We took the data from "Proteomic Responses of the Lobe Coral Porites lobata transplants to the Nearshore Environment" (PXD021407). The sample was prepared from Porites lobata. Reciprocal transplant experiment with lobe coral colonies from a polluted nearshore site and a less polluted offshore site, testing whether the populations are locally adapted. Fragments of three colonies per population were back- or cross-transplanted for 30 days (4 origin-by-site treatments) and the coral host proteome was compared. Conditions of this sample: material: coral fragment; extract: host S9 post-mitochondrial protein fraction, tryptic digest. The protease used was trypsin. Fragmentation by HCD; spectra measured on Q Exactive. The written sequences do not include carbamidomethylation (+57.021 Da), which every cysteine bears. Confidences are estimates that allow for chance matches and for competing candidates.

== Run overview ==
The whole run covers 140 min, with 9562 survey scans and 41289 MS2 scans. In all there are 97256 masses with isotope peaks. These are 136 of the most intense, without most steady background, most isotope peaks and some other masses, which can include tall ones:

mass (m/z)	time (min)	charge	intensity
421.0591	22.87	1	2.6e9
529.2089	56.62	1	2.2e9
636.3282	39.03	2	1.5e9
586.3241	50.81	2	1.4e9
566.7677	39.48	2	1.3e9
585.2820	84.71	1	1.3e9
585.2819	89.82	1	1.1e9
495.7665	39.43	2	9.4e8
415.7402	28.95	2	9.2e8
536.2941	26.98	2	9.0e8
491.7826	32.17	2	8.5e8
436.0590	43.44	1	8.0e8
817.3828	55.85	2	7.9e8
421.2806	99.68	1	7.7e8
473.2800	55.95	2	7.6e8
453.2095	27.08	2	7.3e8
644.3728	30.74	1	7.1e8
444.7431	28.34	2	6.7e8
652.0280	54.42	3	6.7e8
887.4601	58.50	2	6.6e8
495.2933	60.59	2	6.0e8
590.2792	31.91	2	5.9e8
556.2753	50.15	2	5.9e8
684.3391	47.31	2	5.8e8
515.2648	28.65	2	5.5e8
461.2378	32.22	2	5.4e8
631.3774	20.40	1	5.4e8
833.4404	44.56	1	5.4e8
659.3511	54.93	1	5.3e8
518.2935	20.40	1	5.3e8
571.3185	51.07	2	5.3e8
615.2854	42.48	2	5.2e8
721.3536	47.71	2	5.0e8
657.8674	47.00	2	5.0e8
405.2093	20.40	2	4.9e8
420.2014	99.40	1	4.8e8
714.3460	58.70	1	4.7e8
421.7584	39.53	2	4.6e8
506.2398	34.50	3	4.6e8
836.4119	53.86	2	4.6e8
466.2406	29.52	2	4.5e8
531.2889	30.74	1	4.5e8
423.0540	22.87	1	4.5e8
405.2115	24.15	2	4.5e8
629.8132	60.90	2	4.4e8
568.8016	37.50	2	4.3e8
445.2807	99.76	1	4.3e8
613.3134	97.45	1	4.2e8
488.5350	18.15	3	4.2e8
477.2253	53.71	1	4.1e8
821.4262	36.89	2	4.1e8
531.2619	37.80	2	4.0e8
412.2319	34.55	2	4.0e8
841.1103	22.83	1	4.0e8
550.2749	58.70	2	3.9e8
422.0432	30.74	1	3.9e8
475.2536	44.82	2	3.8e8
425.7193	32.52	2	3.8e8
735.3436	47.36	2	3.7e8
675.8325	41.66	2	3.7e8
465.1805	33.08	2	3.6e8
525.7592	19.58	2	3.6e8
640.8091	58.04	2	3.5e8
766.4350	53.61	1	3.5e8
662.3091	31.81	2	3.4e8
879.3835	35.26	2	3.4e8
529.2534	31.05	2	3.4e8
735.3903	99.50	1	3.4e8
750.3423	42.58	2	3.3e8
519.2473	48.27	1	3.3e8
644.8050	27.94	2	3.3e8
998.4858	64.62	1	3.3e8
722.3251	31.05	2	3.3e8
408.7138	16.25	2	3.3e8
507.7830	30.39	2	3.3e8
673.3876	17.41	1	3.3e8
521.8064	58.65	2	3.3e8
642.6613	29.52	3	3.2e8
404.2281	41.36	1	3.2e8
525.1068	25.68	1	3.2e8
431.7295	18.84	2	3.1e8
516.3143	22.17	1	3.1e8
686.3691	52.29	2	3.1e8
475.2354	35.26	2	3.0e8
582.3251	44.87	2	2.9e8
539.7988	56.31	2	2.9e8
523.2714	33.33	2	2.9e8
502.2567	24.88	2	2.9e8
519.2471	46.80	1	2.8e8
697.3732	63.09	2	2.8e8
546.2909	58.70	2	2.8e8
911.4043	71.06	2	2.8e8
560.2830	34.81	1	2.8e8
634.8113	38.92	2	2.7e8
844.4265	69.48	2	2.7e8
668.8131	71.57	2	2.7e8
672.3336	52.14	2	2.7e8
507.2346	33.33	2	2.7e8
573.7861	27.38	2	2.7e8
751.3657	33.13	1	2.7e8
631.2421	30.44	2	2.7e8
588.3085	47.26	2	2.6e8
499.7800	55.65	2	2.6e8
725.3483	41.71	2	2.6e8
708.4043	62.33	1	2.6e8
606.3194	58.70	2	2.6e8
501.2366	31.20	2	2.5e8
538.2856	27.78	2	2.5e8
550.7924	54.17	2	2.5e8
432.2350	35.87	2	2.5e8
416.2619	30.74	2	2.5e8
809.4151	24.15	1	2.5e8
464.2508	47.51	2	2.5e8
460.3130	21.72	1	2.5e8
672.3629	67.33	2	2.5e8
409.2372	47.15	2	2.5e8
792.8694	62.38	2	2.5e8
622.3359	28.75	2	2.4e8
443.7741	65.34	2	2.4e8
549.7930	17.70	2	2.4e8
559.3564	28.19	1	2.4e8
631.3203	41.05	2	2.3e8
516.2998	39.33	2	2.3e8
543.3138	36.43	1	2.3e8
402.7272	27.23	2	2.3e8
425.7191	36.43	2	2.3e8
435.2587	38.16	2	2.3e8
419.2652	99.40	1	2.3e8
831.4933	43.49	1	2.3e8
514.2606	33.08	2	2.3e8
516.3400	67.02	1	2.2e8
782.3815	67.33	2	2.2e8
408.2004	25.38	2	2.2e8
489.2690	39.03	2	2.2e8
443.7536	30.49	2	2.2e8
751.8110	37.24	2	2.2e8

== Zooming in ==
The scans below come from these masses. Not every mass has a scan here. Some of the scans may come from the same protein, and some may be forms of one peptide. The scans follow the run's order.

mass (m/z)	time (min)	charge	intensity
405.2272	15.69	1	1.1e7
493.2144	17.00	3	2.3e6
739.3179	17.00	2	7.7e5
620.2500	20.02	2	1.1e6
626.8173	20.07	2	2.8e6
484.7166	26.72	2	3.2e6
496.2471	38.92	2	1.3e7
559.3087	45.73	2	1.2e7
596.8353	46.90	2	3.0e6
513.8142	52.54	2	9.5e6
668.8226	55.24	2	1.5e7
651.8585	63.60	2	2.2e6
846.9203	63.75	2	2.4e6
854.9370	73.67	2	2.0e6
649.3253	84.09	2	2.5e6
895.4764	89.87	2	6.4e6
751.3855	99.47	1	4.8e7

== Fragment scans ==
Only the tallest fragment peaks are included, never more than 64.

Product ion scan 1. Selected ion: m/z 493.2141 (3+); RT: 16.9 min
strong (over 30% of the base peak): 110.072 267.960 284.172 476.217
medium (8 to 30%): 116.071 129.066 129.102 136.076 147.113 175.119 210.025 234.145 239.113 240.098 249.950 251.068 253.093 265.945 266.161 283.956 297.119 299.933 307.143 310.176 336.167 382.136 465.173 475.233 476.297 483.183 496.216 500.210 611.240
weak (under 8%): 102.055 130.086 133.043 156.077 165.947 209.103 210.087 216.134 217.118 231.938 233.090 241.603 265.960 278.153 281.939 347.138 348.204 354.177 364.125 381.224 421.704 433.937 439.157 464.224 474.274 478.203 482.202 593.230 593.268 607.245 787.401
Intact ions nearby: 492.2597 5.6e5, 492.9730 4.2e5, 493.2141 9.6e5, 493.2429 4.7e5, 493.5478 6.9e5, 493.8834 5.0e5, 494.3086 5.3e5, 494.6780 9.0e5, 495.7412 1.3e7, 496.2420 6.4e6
Candidates, best first:
1) HDETQQQEQHTP - 99%
Source protein: EF-hand domain-containing protein (PLOB_00030625, A0ABN8S0N4)
Peak annotations:
| m/z | ion |
|---|---|
| 116.071 | y1 |
| 217.118 | y2 |
| 354.177 | y3 |
| 253.093 | b2 |
| 382.136 | b3 |
| 483.183 | b4 |
| 611.240 | b5 |
| 336.167 | y3-H2O |
| 464.224 | y4-H2O |
| 593.268 | y5-H2O |
| 364.125 | b3-H2O |
| 465.173 | b4-H2O |
| 233.090 | b4-H2O^2 |
| 593.230 | b5-H2O |
| 297.119 | b5-H2O^2 |
| 496.216 | int(EQHT) |
| 102.055 | E immonium |
| 110.072 | H immonium |

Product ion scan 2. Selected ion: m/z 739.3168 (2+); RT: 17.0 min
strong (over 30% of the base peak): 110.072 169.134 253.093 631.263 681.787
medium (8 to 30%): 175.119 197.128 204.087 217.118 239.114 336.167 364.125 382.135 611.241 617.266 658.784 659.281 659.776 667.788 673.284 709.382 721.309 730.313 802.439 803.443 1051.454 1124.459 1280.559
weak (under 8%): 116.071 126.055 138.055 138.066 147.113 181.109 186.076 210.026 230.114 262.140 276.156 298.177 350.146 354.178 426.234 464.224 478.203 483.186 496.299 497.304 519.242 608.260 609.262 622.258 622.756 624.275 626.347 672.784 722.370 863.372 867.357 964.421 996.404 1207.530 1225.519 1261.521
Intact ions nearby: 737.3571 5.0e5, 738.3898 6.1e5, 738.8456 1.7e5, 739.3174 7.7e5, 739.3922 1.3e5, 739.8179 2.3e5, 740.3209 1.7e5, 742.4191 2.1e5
The same neutral mass as scan 1, at another charge and at about the same time. Recurring here: scan 1's b2, b3, b4, b5, y1, y2 and y3.
Candidates, best first:
1) HDETQQQEQHTP - 99%
Source protein: EF-hand domain-containing protein (PLOB_00030625, A0ABN8S0N4)
Peak annotations:
| m/z | ion |
|---|---|
| 116.071 | y1 |
| 217.118 | y2 |
| 354.178 | y3 |
| 253.093 | b2 |
| 382.135 | b3 |
| 483.186 | b4 |
| 611.241 | b5 |
| 867.357 | b7 |
| 996.404 | b8 |
| 1124.459 | b9 |
| 1261.521 | b10 |
| 631.263 | b10^2 |
| 681.787 | b11^2 |
| 336.167 | y3-H2O |
| 464.224 | y4-H2O |
| 1207.530 | y10-H2O |
| 364.125 | b3-H2O |
| 622.258 | b10-H2O^2 |
| 622.756 | b10-NH3^2 |
| 672.784 | b11-H2O^2 |
| 730.313 | precursor-H2O^2 |
| 230.114 | int(TQ) |
| 239.114 | int(HT) |
| 110.072 | H immonium |
| 673.284 | b11-H2O^2+i |

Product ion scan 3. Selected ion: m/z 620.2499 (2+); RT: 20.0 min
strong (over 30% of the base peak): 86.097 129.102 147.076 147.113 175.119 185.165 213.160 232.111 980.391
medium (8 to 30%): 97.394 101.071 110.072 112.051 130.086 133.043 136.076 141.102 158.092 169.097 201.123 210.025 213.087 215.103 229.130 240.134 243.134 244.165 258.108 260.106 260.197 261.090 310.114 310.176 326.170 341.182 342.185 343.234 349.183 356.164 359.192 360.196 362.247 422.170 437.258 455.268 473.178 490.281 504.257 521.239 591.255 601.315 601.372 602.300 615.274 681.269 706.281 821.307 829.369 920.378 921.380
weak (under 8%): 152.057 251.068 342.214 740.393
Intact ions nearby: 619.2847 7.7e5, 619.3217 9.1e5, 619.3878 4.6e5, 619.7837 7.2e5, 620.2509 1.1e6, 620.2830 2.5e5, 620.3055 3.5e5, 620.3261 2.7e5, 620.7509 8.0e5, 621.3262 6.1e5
Candidates, best first:
1) CVNNACVCDK - 99%
Source protein: Tenascin-X (PLOB_00004709, A0ABN8N977)
Peak annotations:
| m/z | ion |
|---|---|
| 147.113 | y1 |
| 422.170 | y3 |
| 521.239 | y4 |
| 681.269 | y5 |
| 980.391 | y8 |
| 260.106 | b2 |
| 129.102 | y1-H2O |
| 130.086 | y1-NH3 |
| 133.043 | a1 |
| 232.111 | a2 |

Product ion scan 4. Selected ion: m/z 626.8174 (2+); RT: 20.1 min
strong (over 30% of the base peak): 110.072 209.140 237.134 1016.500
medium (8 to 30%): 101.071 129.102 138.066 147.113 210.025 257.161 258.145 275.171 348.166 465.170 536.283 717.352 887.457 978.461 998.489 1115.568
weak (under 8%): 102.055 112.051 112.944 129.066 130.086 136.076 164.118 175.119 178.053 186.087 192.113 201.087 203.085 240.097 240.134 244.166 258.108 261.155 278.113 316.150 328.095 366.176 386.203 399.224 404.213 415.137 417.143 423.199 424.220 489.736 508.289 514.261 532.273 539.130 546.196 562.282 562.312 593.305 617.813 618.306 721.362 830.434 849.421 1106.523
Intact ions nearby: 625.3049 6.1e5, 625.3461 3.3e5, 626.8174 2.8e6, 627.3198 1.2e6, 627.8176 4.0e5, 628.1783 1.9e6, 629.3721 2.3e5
Candidates, best first:
1) HVEGLGQQEQK - 99%
Source protein: EF-hand domain-containing protein (PLOB_00030625, A0ABN8S0N4)
Peak annotations:
| m/z | ion |
|---|---|
| 147.113 | y1 |
| 275.171 | y2 |
| 404.213 | y3 |
| 532.273 | y4 |
| 717.352 | y6 |
| 830.434 | y7 |
| 887.457 | y8 |
| 1016.500 | y9 |
| 1115.568 | y10 |
| 237.134 | b2 |
| 366.176 | b3 |
| 423.199 | b4 |
| 536.283 | b5 |
| 593.305 | b6 |
| 721.362 | b7 |
| 849.421 | b8 |
| 978.461 | b9 |
| 489.736 | b9^2 |
| 1106.523 | b10 |
| 129.102 | y1-H2O |
| 130.086 | y1-NH3 |
| 257.161 | y2-H2O |
| 258.145 | y2-NH3 |
| 386.203 | y3-H2O |
| 514.261 | y4-H2O |
| 998.489 | y9-H2O |
| 348.166 | b3-H2O |
| 209.140 | a2 |
| 508.289 | a5 |
| 617.813 | precursor-H2O^2 |
| 618.306 | precursor-NH3^2 |
| 186.087 | int(GQ) |
| 240.097 | int(QE-H2O) |
| 258.108 | int(QE) |
| 399.224 | int(VEGL) |
| 101.071 | Q immonium |
| 102.055 | E immonium |
| 110.072 | H immonium |

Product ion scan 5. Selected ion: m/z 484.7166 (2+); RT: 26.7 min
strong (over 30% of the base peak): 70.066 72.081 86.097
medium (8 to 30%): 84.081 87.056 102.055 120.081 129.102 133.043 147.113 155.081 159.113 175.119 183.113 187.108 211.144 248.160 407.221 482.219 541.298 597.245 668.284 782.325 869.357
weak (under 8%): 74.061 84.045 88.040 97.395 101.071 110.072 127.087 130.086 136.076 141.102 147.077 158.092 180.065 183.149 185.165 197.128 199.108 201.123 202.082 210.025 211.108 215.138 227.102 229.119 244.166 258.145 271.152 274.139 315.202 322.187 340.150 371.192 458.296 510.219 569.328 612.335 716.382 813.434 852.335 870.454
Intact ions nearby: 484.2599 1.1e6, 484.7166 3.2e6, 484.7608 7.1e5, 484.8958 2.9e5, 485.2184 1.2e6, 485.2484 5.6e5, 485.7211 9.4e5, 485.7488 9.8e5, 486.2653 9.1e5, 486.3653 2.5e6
Candidates, best first:
1) VSNADCFR - 99%
Source protein: 2-aminoethylphosphonate--pyruvate transaminase (PLOB_00020433, A0ABN8NJZ7)
Peak annotations:
| m/z | ion |
|---|---|
| 175.119 | y1 |
| 322.187 | y2 |
| 482.219 | y3 |
| 597.245 | y4 |
| 668.284 | y5 |
| 782.325 | y6 |
| 869.357 | y7 |
| 187.108 | b2 |
| 158.092 | y1-NH3 |
| 852.335 | y7-NH3 |
| 159.113 | a2 |
| 72.081 | V immonium |
| 87.056 | N immonium |
| 88.040 | D immonium |
| 120.081 | F immonium |
| 133.043 | C(cam) immonium |
Probably mixed in: PGPEEPITK/2 at m/z 484.26, with y1 147.113, b2 155.081, y2 248.160, y4 458.296, b5 510.219, y6 716.382, y7 813.434, y8 870.454

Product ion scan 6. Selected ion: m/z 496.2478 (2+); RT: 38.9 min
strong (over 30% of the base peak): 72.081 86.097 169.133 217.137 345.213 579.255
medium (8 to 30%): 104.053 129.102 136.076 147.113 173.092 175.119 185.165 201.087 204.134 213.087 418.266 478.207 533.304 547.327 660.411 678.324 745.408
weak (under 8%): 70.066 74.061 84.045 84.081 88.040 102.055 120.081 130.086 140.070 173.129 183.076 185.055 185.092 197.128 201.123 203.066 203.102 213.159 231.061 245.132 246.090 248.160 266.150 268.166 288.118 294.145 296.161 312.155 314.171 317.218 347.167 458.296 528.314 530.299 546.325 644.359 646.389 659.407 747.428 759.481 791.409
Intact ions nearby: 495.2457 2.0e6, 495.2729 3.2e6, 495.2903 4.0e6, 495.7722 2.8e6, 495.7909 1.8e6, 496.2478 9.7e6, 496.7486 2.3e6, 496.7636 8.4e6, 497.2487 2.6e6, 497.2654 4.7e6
Candidates, best first:
1) EALVTMGDR - 95%
Source protein: EF-hand domain-containing protein (PLOB_00019429, A0ABN8RG49)
Peak annotations:
| m/z | ion |
|---|---|
| 175.119 | y1 |
| 347.167 | y3 |
| 478.207 | y4 |
| 579.255 | y5 |
| 678.324 | y6 |
| 791.409 | y7 |
| 201.087 | b2 |
| 314.171 | b3 |
| 183.076 | b2-H2O |
| 296.161 | b3-H2O |
| 102.055 | a1 |
| 173.092 | a2 |
| 173.129 | int(VT-CO) |
| 185.165 | int(LV-CO) |
| 201.123 | int(VT) |
| 213.159 | int(LV) |
| 72.081 | V immonium |
| 74.061 | T immonium |
| 84.045 | E-H2O immonium |
| 86.097 | L/I immonium |
| 88.040 | D immonium |
| 104.053 | M immonium |

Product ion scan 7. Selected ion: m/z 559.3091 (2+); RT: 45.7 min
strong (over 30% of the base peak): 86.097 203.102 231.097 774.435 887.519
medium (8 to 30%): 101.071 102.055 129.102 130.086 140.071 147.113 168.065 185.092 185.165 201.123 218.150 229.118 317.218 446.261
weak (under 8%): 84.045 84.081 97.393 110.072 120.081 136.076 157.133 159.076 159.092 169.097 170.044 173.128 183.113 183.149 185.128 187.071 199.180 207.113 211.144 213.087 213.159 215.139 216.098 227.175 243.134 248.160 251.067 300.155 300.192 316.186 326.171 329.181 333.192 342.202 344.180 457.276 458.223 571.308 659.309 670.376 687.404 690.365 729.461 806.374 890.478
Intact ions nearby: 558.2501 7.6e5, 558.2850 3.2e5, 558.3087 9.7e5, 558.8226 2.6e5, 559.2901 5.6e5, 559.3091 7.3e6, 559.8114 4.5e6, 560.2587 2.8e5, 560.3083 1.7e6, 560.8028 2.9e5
Candidates, best first:
1) TELSQLEVAK - 99%
Source protein: Large ribosomal subunit protein uL29 (PLOB_00022841, A0ABN8NRE2)
Peak annotations:
| m/z | ion |
|---|---|
| 147.113 | y1 |
| 218.150 | y2 |
| 317.218 | y3 |
| 446.261 | y4 |
| 687.404 | y6 |
| 774.435 | y7 |
| 887.519 | y8 |
| 231.097 | b2 |
| 344.180 | b3 |
| 129.102 | y1-H2O |
| 130.086 | y1-NH3 |
| 201.123 | y2-NH3 |
| 300.192 | y3-NH3 |
| 670.376 | y6-NH3 |
| 213.087 | b2-H2O |
| 326.171 | b3-H2O |
| 203.102 | a2 |
| 316.186 | a3 |
| 215.139 | int(EL-CO) |
| 216.098 | int(SQ) |
| 229.118 | int(EV) |
| 243.134 | int(EL) |
| 300.155 | int(EVA) |
| 329.181 | int(LSQ) |
| 342.202 | int(LEV) |
| 458.223 | int(ELSQ) |
| 84.045 | E-H2O immonium |
| 84.081 | K-NH3 immonium |
| 86.097 | L/I immonium |
| 101.071 | Q immonium |
| 102.055 | E immonium |

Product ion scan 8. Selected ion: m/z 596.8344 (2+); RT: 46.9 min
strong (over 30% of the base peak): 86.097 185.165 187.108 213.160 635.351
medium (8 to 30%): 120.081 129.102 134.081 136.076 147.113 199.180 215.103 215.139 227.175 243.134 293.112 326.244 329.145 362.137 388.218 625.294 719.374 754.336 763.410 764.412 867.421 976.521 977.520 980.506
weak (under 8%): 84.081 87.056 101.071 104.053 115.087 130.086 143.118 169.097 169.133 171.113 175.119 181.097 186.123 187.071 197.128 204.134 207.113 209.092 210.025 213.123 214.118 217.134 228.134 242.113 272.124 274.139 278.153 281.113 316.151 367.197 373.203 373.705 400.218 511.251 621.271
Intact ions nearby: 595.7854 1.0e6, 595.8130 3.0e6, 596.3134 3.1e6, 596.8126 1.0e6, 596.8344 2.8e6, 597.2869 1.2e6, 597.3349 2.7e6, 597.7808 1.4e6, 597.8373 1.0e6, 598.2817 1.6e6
Candidates, best first:
1) VLIIENGSYGK - 99%
Source protein: a variant or close relative of 2-aminoethylphosphonate--pyruvate transaminase (PLOB_00020433, A0ABN8NJZ7)
Peak annotations:
| m/z | ion |
|---|---|
| 147.113 | y1 |
| 204.134 | y2 |
| 367.197 | y3 |
| 511.251 | y5 |
| 625.294 | y6 |
| 754.336 | y7 |
| 867.421 | y8 |
| 980.506 | y9 |
| 213.160 | b2 |
| 326.244 | b3 |
| 129.102 | y1-H2O |
| 130.086 | y1-NH3 |
| 186.123 | y2-H2O |
| 187.108 | y2-NH3 |
| 185.165 | a2 |
| 199.180 | int(LI-CO) |
| 215.139 | int(IE-CO) |
| 227.175 | int(LI) |
| 243.134 | int(IE) |
| 84.081 | K-NH3 immonium |
| 86.097 | L/I immonium |
| 87.056 | N immonium |
| 136.076 | Y immonium |

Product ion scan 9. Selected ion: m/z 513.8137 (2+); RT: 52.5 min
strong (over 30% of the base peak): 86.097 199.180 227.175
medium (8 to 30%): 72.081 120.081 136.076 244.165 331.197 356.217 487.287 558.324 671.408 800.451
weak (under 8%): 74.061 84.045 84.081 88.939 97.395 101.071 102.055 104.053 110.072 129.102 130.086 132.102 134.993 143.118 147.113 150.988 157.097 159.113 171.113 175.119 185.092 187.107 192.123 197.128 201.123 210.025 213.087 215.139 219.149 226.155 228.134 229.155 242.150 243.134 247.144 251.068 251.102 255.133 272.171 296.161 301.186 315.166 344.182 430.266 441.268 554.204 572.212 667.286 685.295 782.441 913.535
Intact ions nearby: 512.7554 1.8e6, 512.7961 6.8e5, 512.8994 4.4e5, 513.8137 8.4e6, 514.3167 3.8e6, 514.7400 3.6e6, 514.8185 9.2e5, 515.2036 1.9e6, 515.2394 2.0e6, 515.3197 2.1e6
Candidates, best first:
1) LLEIAGVSPK - 99%
Source protein: 2-aminoethylphosphonate--pyruvate transaminase (PLOB_00020433, A0ABN8NJZ7)
Peak annotations:
| m/z | ion |
|---|---|
| 147.113 | y1 |
| 244.165 | y2 |
| 331.197 | y3 |
| 430.266 | y4 |
| 487.287 | y5 |
| 558.324 | y6 |
| 671.408 | y7 |
| 800.451 | y8 |
| 913.535 | y9 |
| 227.175 | b2 |
| 356.217 | b3 |
| 129.102 | y1-H2O |
| 130.086 | y1-NH3 |
| 226.155 | y2-H2O |
| 782.441 | y8-H2O |
| 199.180 | a2 |
| 157.097 | int(GV) |
| 159.113 | int(VS-CO) |
| 185.092 | int(SP) |
| 187.107 | int(VS) |
| 215.139 | int(LE-CO) |
| 228.134 | int(AGV) |
| 242.150 | int(IAG) |
| 243.134 | int(LE) |
| 315.166 | int(AGVS) |
| 72.081 | V immonium |
| 84.045 | E-H2O immonium |
| 84.081 | K-NH3 immonium |
| 86.097 | L/I immonium |
| 102.055 | E immonium |

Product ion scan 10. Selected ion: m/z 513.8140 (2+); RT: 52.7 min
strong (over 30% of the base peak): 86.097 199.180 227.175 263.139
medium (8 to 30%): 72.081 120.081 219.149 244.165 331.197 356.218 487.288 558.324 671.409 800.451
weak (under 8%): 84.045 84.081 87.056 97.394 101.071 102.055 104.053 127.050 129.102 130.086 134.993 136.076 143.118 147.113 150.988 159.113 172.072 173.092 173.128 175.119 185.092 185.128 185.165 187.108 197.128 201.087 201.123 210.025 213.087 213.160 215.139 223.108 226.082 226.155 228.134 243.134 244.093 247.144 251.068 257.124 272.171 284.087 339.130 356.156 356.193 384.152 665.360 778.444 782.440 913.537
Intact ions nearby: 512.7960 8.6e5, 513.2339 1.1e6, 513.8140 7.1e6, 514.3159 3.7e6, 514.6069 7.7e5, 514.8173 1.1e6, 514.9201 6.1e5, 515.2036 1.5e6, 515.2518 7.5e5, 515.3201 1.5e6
The same precursor as scan 9 and at about the same time. Shared peaks include that scan's y1, y2, y3, y5, y6, y7, y8 and y9.
Candidates, best first:
1) LLEIAGVSPK - 99%
Source protein: 2-aminoethylphosphonate--pyruvate transaminase (PLOB_00020433, A0ABN8NJZ7)
Peak annotations:
| m/z | ion |
|---|---|
| 147.113 | y1 |
| 244.165 | y2 |
| 331.197 | y3 |
| 487.288 | y5 |
| 558.324 | y6 |
| 671.409 | y7 |
| 800.451 | y8 |
| 913.537 | y9 |
| 227.175 | b2 |
| 356.218 | b3 |
| 129.102 | y1-H2O |
| 130.086 | y1-NH3 |
| 226.155 | y2-H2O |
| 782.440 | y8-H2O |
| 199.180 | a2 |
| 159.113 | int(VS-CO) |
| 185.092 | int(SP) |
| 185.128 | int(IA) |
| 187.108 | int(VS) |
| 215.139 | int(LE-CO) |
| 228.134 | int(AGV) |
| 243.134 | int(LE) |
| 72.081 | V immonium |
| 84.045 | E-H2O immonium |
| 84.081 | K-NH3 immonium |
| 86.097 | L/I immonium |
| 102.055 | E immonium |

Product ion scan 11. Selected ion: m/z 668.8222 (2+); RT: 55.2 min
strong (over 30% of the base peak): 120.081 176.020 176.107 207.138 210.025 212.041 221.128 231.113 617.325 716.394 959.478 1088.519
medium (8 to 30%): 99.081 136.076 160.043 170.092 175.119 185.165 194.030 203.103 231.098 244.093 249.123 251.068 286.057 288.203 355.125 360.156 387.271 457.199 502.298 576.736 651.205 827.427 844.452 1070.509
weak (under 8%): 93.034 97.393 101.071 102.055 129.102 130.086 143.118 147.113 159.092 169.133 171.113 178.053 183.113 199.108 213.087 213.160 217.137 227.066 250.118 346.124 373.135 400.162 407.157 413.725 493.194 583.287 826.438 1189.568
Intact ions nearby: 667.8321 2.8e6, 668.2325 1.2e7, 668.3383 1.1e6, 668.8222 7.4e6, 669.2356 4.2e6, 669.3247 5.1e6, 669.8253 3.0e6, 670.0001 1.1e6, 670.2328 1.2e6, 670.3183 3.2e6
Candidates, best first:
1) FTEDQVDDVLR - 99%
Source protein: EF-hand domain-containing protein (PLOB_00019429, A0ABN8RG49)
Peak annotations:
| m/z | ion |
|---|---|
| 175.119 | y1 |
| 288.203 | y2 |
| 387.271 | y3 |
| 502.298 | y4 |
| 617.325 | y5 |
| 716.394 | y6 |
| 844.452 | y7 |
| 959.478 | y8 |
| 1088.519 | y9 |
| 1189.568 | y10 |
| 249.123 | b2 |
| 493.194 | b4 |
| 826.438 | y7-H2O |
| 827.427 | y7-NH3 |
| 413.725 | y7-H2O^2 |
| 1070.509 | y9-H2O |
| 231.113 | b2-H2O |
| 360.156 | b3-H2O |
| 221.128 | a2 |
| 185.165 | int(VL-CO) |
| 203.103 | int(TE-CO) |
| 213.087 | int(TE-H2O) |
| 213.160 | int(VL) |
| 231.098 | int(TE) |
| 244.093 | int(DQ) |
| 346.124 | int(TED) |
| 355.125 | int(EDQ-H2O) |
| 373.135 | int(EDQ) |
| 101.071 | Q immonium |
| 102.055 | E immonium |
| 120.081 | F immonium |

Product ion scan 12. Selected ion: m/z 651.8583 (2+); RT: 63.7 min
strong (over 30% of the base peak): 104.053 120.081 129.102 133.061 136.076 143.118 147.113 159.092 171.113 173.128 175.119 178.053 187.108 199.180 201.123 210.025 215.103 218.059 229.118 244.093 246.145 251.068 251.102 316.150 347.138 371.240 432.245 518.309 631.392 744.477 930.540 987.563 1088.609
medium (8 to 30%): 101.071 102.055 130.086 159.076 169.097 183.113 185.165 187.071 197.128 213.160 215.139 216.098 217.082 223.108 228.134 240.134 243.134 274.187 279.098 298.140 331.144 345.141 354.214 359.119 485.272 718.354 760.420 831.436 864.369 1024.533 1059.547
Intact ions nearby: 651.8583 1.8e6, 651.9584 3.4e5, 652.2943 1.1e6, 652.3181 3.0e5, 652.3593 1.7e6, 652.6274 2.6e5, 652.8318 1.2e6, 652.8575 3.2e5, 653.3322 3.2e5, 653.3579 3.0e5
Candidates, best first:
1) VDTGGEILFPVR - 99%
Source protein: Tenascin-X (PLOB_00004709, A0ABN8N977)
Peak annotations:
| m/z | ion |
|---|---|
| 175.119 | y1 |
| 274.187 | y2 |
| 371.240 | y3 |
| 518.309 | y4 |
| 631.392 | y5 |
| 744.477 | y6 |
| 930.540 | y8 |
| 987.563 | y9 |
| 1088.609 | y10 |
| 215.103 | b2 |
| 316.150 | b3 |
| 354.214 | y3-NH3 |
| 298.140 | b3-H2O |
| 187.108 | a2 |
| 216.098 | int(TGG) |
| 244.093 | int(GGE) |
| 345.141 | int(TGGE) |
| 102.055 | E immonium |
| 120.081 | F immonium |

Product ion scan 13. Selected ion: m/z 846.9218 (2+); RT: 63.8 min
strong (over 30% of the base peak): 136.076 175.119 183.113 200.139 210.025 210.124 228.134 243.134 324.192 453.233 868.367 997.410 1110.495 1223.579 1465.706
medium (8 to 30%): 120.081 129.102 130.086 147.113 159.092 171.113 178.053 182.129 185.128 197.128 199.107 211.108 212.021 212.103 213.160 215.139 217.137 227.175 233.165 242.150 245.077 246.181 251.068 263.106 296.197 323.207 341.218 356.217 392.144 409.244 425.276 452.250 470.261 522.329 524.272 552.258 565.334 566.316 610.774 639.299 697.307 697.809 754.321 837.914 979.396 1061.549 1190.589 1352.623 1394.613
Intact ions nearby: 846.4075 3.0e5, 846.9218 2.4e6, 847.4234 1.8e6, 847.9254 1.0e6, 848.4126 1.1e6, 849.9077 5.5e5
Candidates, best first:
1) QVIEILENDDDYVK - 99%
Source protein: EF-hand domain-containing protein (PLOB_00030625, A0ABN8S0N4)
Peak annotations:
| m/z | ion |
|---|---|
| 147.113 | y1 |
| 246.181 | y2 |
| 409.244 | y3 |
| 524.272 | y4 |
| 639.299 | y5 |
| 754.321 | y6 |
| 868.367 | y7 |
| 997.410 | y8 |
| 1110.495 | y9 |
| 1223.579 | y10 |
| 1352.623 | y11 |
| 1465.706 | y12 |
| 228.134 | b2 |
| 341.218 | b3 |
| 470.261 | b4 |
| 129.102 | y1-H2O |
| 130.086 | y1-NH3 |
| 979.396 | y8-H2O |
| 210.124 | b2-H2O |
| 211.108 | b2-NH3 |
| 323.207 | b3-H2O |
| 324.192 | b3-NH3 |
| 452.250 | b4-H2O |
| 453.233 | b4-NH3 |
| 565.334 | b5-H2O |
| 566.316 | b5-NH3 |
| 200.139 | a2 |
| 837.914 | precursor-H2O^2 |
| 213.160 | int(VI) |
| 215.139 | int(IE-CO) |
| 227.175 | int(IL) |
| 243.134 | int(IE) |
| 356.217 | int(IEI) |
| 136.076 | Y immonium |

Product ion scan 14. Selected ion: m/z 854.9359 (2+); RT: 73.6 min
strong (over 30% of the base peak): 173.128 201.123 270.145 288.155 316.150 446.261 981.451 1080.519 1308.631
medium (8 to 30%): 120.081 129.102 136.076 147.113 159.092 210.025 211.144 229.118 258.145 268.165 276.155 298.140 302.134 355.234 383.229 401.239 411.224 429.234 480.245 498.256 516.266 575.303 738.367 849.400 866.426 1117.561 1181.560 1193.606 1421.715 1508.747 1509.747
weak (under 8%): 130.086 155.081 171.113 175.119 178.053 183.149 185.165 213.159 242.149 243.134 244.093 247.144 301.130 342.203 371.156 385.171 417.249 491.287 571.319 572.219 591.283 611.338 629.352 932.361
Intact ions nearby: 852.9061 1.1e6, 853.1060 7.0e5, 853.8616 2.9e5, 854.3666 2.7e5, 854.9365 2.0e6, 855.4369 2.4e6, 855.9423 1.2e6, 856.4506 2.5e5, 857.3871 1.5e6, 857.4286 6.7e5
Candidates, best first:
1) SLSLDIVDQYEGLEK - 99%
Source protein: 2-aminoethylphosphonate--pyruvate transaminase (PLOB_00020433, A0ABN8NJZ7)
Peak annotations:
| m/z | ion |
|---|---|
| 147.113 | y1 |
| 276.155 | y2 |
| 446.261 | y4 |
| 575.303 | y5 |
| 738.367 | y6 |
| 866.426 | y7 |
| 981.451 | y8 |
| 1080.519 | y9 |
| 1193.606 | y10 |
| 1308.631 | y11 |
| 1421.715 | y12 |
| 1508.747 | y13 |
| 201.123 | b2 |
| 288.155 | b3 |
| 401.239 | b4 |
| 516.266 | b5 |
| 629.352 | b6 |
| 129.102 | y1-H2O |
| 130.086 | y1-NH3 |
| 258.145 | y2-H2O |
| 429.234 | y4-NH3 |
| 849.400 | y7-NH3 |
| 270.145 | b3-H2O |
| 383.229 | b4-H2O |
| 498.256 | b5-H2O |
| 611.338 | b6-H2O |
| 173.128 | a2 |
| 171.113 | int(GL) |
| 185.165 | int(IV-CO) |
| 213.159 | int(IV) |
| 229.118 | int(LD) |
| 243.134 | int(LE) |
| 244.093 | int(DQ) |
| 298.140 | int(SLD-H2O) |
| 316.150 | int(SLD) |
| 342.203 | int(LDI) |
| 136.076 | Y immonium |
| 1509.747 | y13+i |

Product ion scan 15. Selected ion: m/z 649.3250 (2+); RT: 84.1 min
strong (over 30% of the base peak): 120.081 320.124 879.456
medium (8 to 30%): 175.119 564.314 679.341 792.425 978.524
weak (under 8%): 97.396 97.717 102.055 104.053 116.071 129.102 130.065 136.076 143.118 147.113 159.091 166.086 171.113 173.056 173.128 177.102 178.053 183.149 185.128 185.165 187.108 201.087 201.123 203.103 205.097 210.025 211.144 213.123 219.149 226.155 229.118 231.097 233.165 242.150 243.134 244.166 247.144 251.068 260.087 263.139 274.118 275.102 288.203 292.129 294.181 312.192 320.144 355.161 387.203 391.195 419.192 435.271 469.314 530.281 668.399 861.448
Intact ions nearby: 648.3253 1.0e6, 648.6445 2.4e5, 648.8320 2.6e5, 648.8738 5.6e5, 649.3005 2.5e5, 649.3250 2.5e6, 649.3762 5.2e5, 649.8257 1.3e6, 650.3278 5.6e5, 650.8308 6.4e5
Candidates, best first:
1) DGFVSLDEFLR - 99%
Source protein: EF-hand domain-containing protein (PLOB_00030625, A0ABN8S0N4)
Peak annotations:
| m/z | ion |
|---|---|
| 175.119 | y1 |
| 288.203 | y2 |
| 435.271 | y3 |
| 564.314 | y4 |
| 679.341 | y5 |
| 792.425 | y6 |
| 879.456 | y7 |
| 978.524 | y8 |
| 173.056 | b2 |
| 320.124 | b3 |
| 419.192 | b4 |
| 861.448 | y7-H2O |
| 292.129 | a3 |
| 391.195 | a4 |
| 173.128 | int(SL-CO) |
| 177.102 | int(GF-CO) |
| 187.108 | int(VS) |
| 201.123 | int(SL) |
| 205.097 | int(GF) |
| 219.149 | int(FV-CO) |
| 229.118 | int(LD) |
| 247.144 | int(FV) |
| 102.055 | E immonium |
| 120.081 | F immonium |

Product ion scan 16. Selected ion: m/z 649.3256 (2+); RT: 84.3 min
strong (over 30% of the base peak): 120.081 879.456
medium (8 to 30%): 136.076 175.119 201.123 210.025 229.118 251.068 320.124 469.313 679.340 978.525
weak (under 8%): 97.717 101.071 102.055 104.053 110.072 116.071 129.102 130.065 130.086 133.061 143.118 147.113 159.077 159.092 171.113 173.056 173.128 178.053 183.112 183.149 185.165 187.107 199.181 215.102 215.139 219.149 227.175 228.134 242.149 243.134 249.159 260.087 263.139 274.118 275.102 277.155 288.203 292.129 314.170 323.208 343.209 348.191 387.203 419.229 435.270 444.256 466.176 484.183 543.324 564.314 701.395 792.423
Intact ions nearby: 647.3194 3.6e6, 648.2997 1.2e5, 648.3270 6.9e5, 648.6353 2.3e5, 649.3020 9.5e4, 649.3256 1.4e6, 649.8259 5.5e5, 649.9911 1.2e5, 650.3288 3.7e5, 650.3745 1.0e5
Same precursor as scan 15 and at about the same time. Recurring here: scan 15's y1, y2, y3, y4, y5, y6, y7 and y8.
Candidates, best first:
1) DGFVSLDEFLR - 99%
Source protein: EF-hand domain-containing protein (PLOB_00030625, A0ABN8S0N4)
Peak annotations:
| m/z | ion |
|---|---|
| 175.119 | y1 |
| 288.203 | y2 |
| 435.270 | y3 |
| 564.314 | y4 |
| 679.340 | y5 |
| 792.423 | y6 |
| 879.456 | y7 |
| 978.525 | y8 |
| 173.056 | b2 |
| 320.124 | b3 |
| 292.129 | a3 |
| 173.128 | int(SL-CO) |
| 183.112 | int(SL-H2O) |
| 187.107 | int(VS) |
| 201.123 | int(SL) |
| 229.118 | int(LD) |
| 102.055 | E immonium |
| 120.081 | F immonium |

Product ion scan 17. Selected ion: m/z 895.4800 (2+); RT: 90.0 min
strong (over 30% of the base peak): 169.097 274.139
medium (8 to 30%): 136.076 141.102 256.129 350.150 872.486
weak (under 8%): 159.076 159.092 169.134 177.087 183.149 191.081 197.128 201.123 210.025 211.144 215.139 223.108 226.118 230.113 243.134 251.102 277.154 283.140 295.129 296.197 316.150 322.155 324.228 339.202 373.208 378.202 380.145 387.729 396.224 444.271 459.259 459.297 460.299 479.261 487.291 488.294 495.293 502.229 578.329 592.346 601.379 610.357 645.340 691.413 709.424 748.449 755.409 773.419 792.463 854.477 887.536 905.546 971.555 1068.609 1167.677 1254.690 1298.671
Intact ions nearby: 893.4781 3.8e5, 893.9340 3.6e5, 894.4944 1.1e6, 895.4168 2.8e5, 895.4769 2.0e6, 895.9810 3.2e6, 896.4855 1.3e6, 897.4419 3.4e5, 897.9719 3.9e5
Candidates, best first: not identified

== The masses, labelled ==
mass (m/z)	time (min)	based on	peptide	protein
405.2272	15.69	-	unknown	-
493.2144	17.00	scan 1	HDETQQQEQHTP	EF-hand domain-containing protein (A0ABN8S0N4)
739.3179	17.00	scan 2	HDETQQQEQHTP	EF-hand domain-containing protein (A0ABN8S0N4)
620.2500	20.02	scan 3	CVNNACVCDK	Tenascin-X (A0ABN8N977)
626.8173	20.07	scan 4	HVEGLGQQEQK	EF-hand domain-containing protein (A0ABN8S0N4)
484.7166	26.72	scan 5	VSNADCFR	2-aminoethylphosphonate--pyruvate transaminase (A0ABN8NJZ7)
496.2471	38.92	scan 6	EALVTMGDR	EF-hand domain-containing protein (A0ABN8RG49)
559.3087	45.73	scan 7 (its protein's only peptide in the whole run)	TELSQLEVAK	Large ribosomal subunit protein uL29 (A0ABN8NRE2) (rests on one peptide)
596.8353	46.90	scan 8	VLIIENGSYGK	a variant or close relative of 2-aminoethylphosphonate--pyruvate transaminase (A0ABN8NJZ7)
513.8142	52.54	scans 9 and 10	LLEIAGVSPK	2-aminoethylphosphonate--pyruvate transaminase (A0ABN8NJZ7)
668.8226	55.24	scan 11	FTEDQVDDVLR	EF-hand domain-containing protein (A0ABN8RG49)
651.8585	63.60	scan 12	VDTGGEILFPVR	Tenascin-X (A0ABN8N977)
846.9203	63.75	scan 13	QVIEILENDDDYVK	EF-hand domain-containing protein (A0ABN8S0N4)
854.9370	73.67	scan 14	SLSLDIVDQYEGLEK	2-aminoethylphosphonate--pyruvate transaminase (A0ABN8NJZ7)
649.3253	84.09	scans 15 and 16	DGFVSLDEFLR	EF-hand domain-containing protein (A0ABN8S0N4)
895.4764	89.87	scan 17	unknown	-
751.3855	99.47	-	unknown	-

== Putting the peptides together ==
- Scans 1, 2, 4, 13, 15 and 16: 4 peptides of EF-hand domain-containing protein (PLOB_00030625, A0ABN8S0N4). These scans cover residues 50-63, 297-307 and 376-398 of its 398 residues.
- Scans 3 and 12: 2 peptides of Tenascin-X (PLOB_00004709, A0ABN8N977). These scans cover residues 13269-13280 and 14491-14500 of its 21027 residues.
- Scans 5, 8, 9, 10 and 14: 4 peptides of 2-aminoethylphosphonate--pyruvate transaminase (PLOB_00020433, A0ABN8NJZ7) or of its close relatives.
- Scans 6 and 11: 2 peptides of EF-hand domain-containing protein (PLOB_00019429, A0ABN8RG49). These scans cover residues 125-133 and 288-298 of its 325 residues.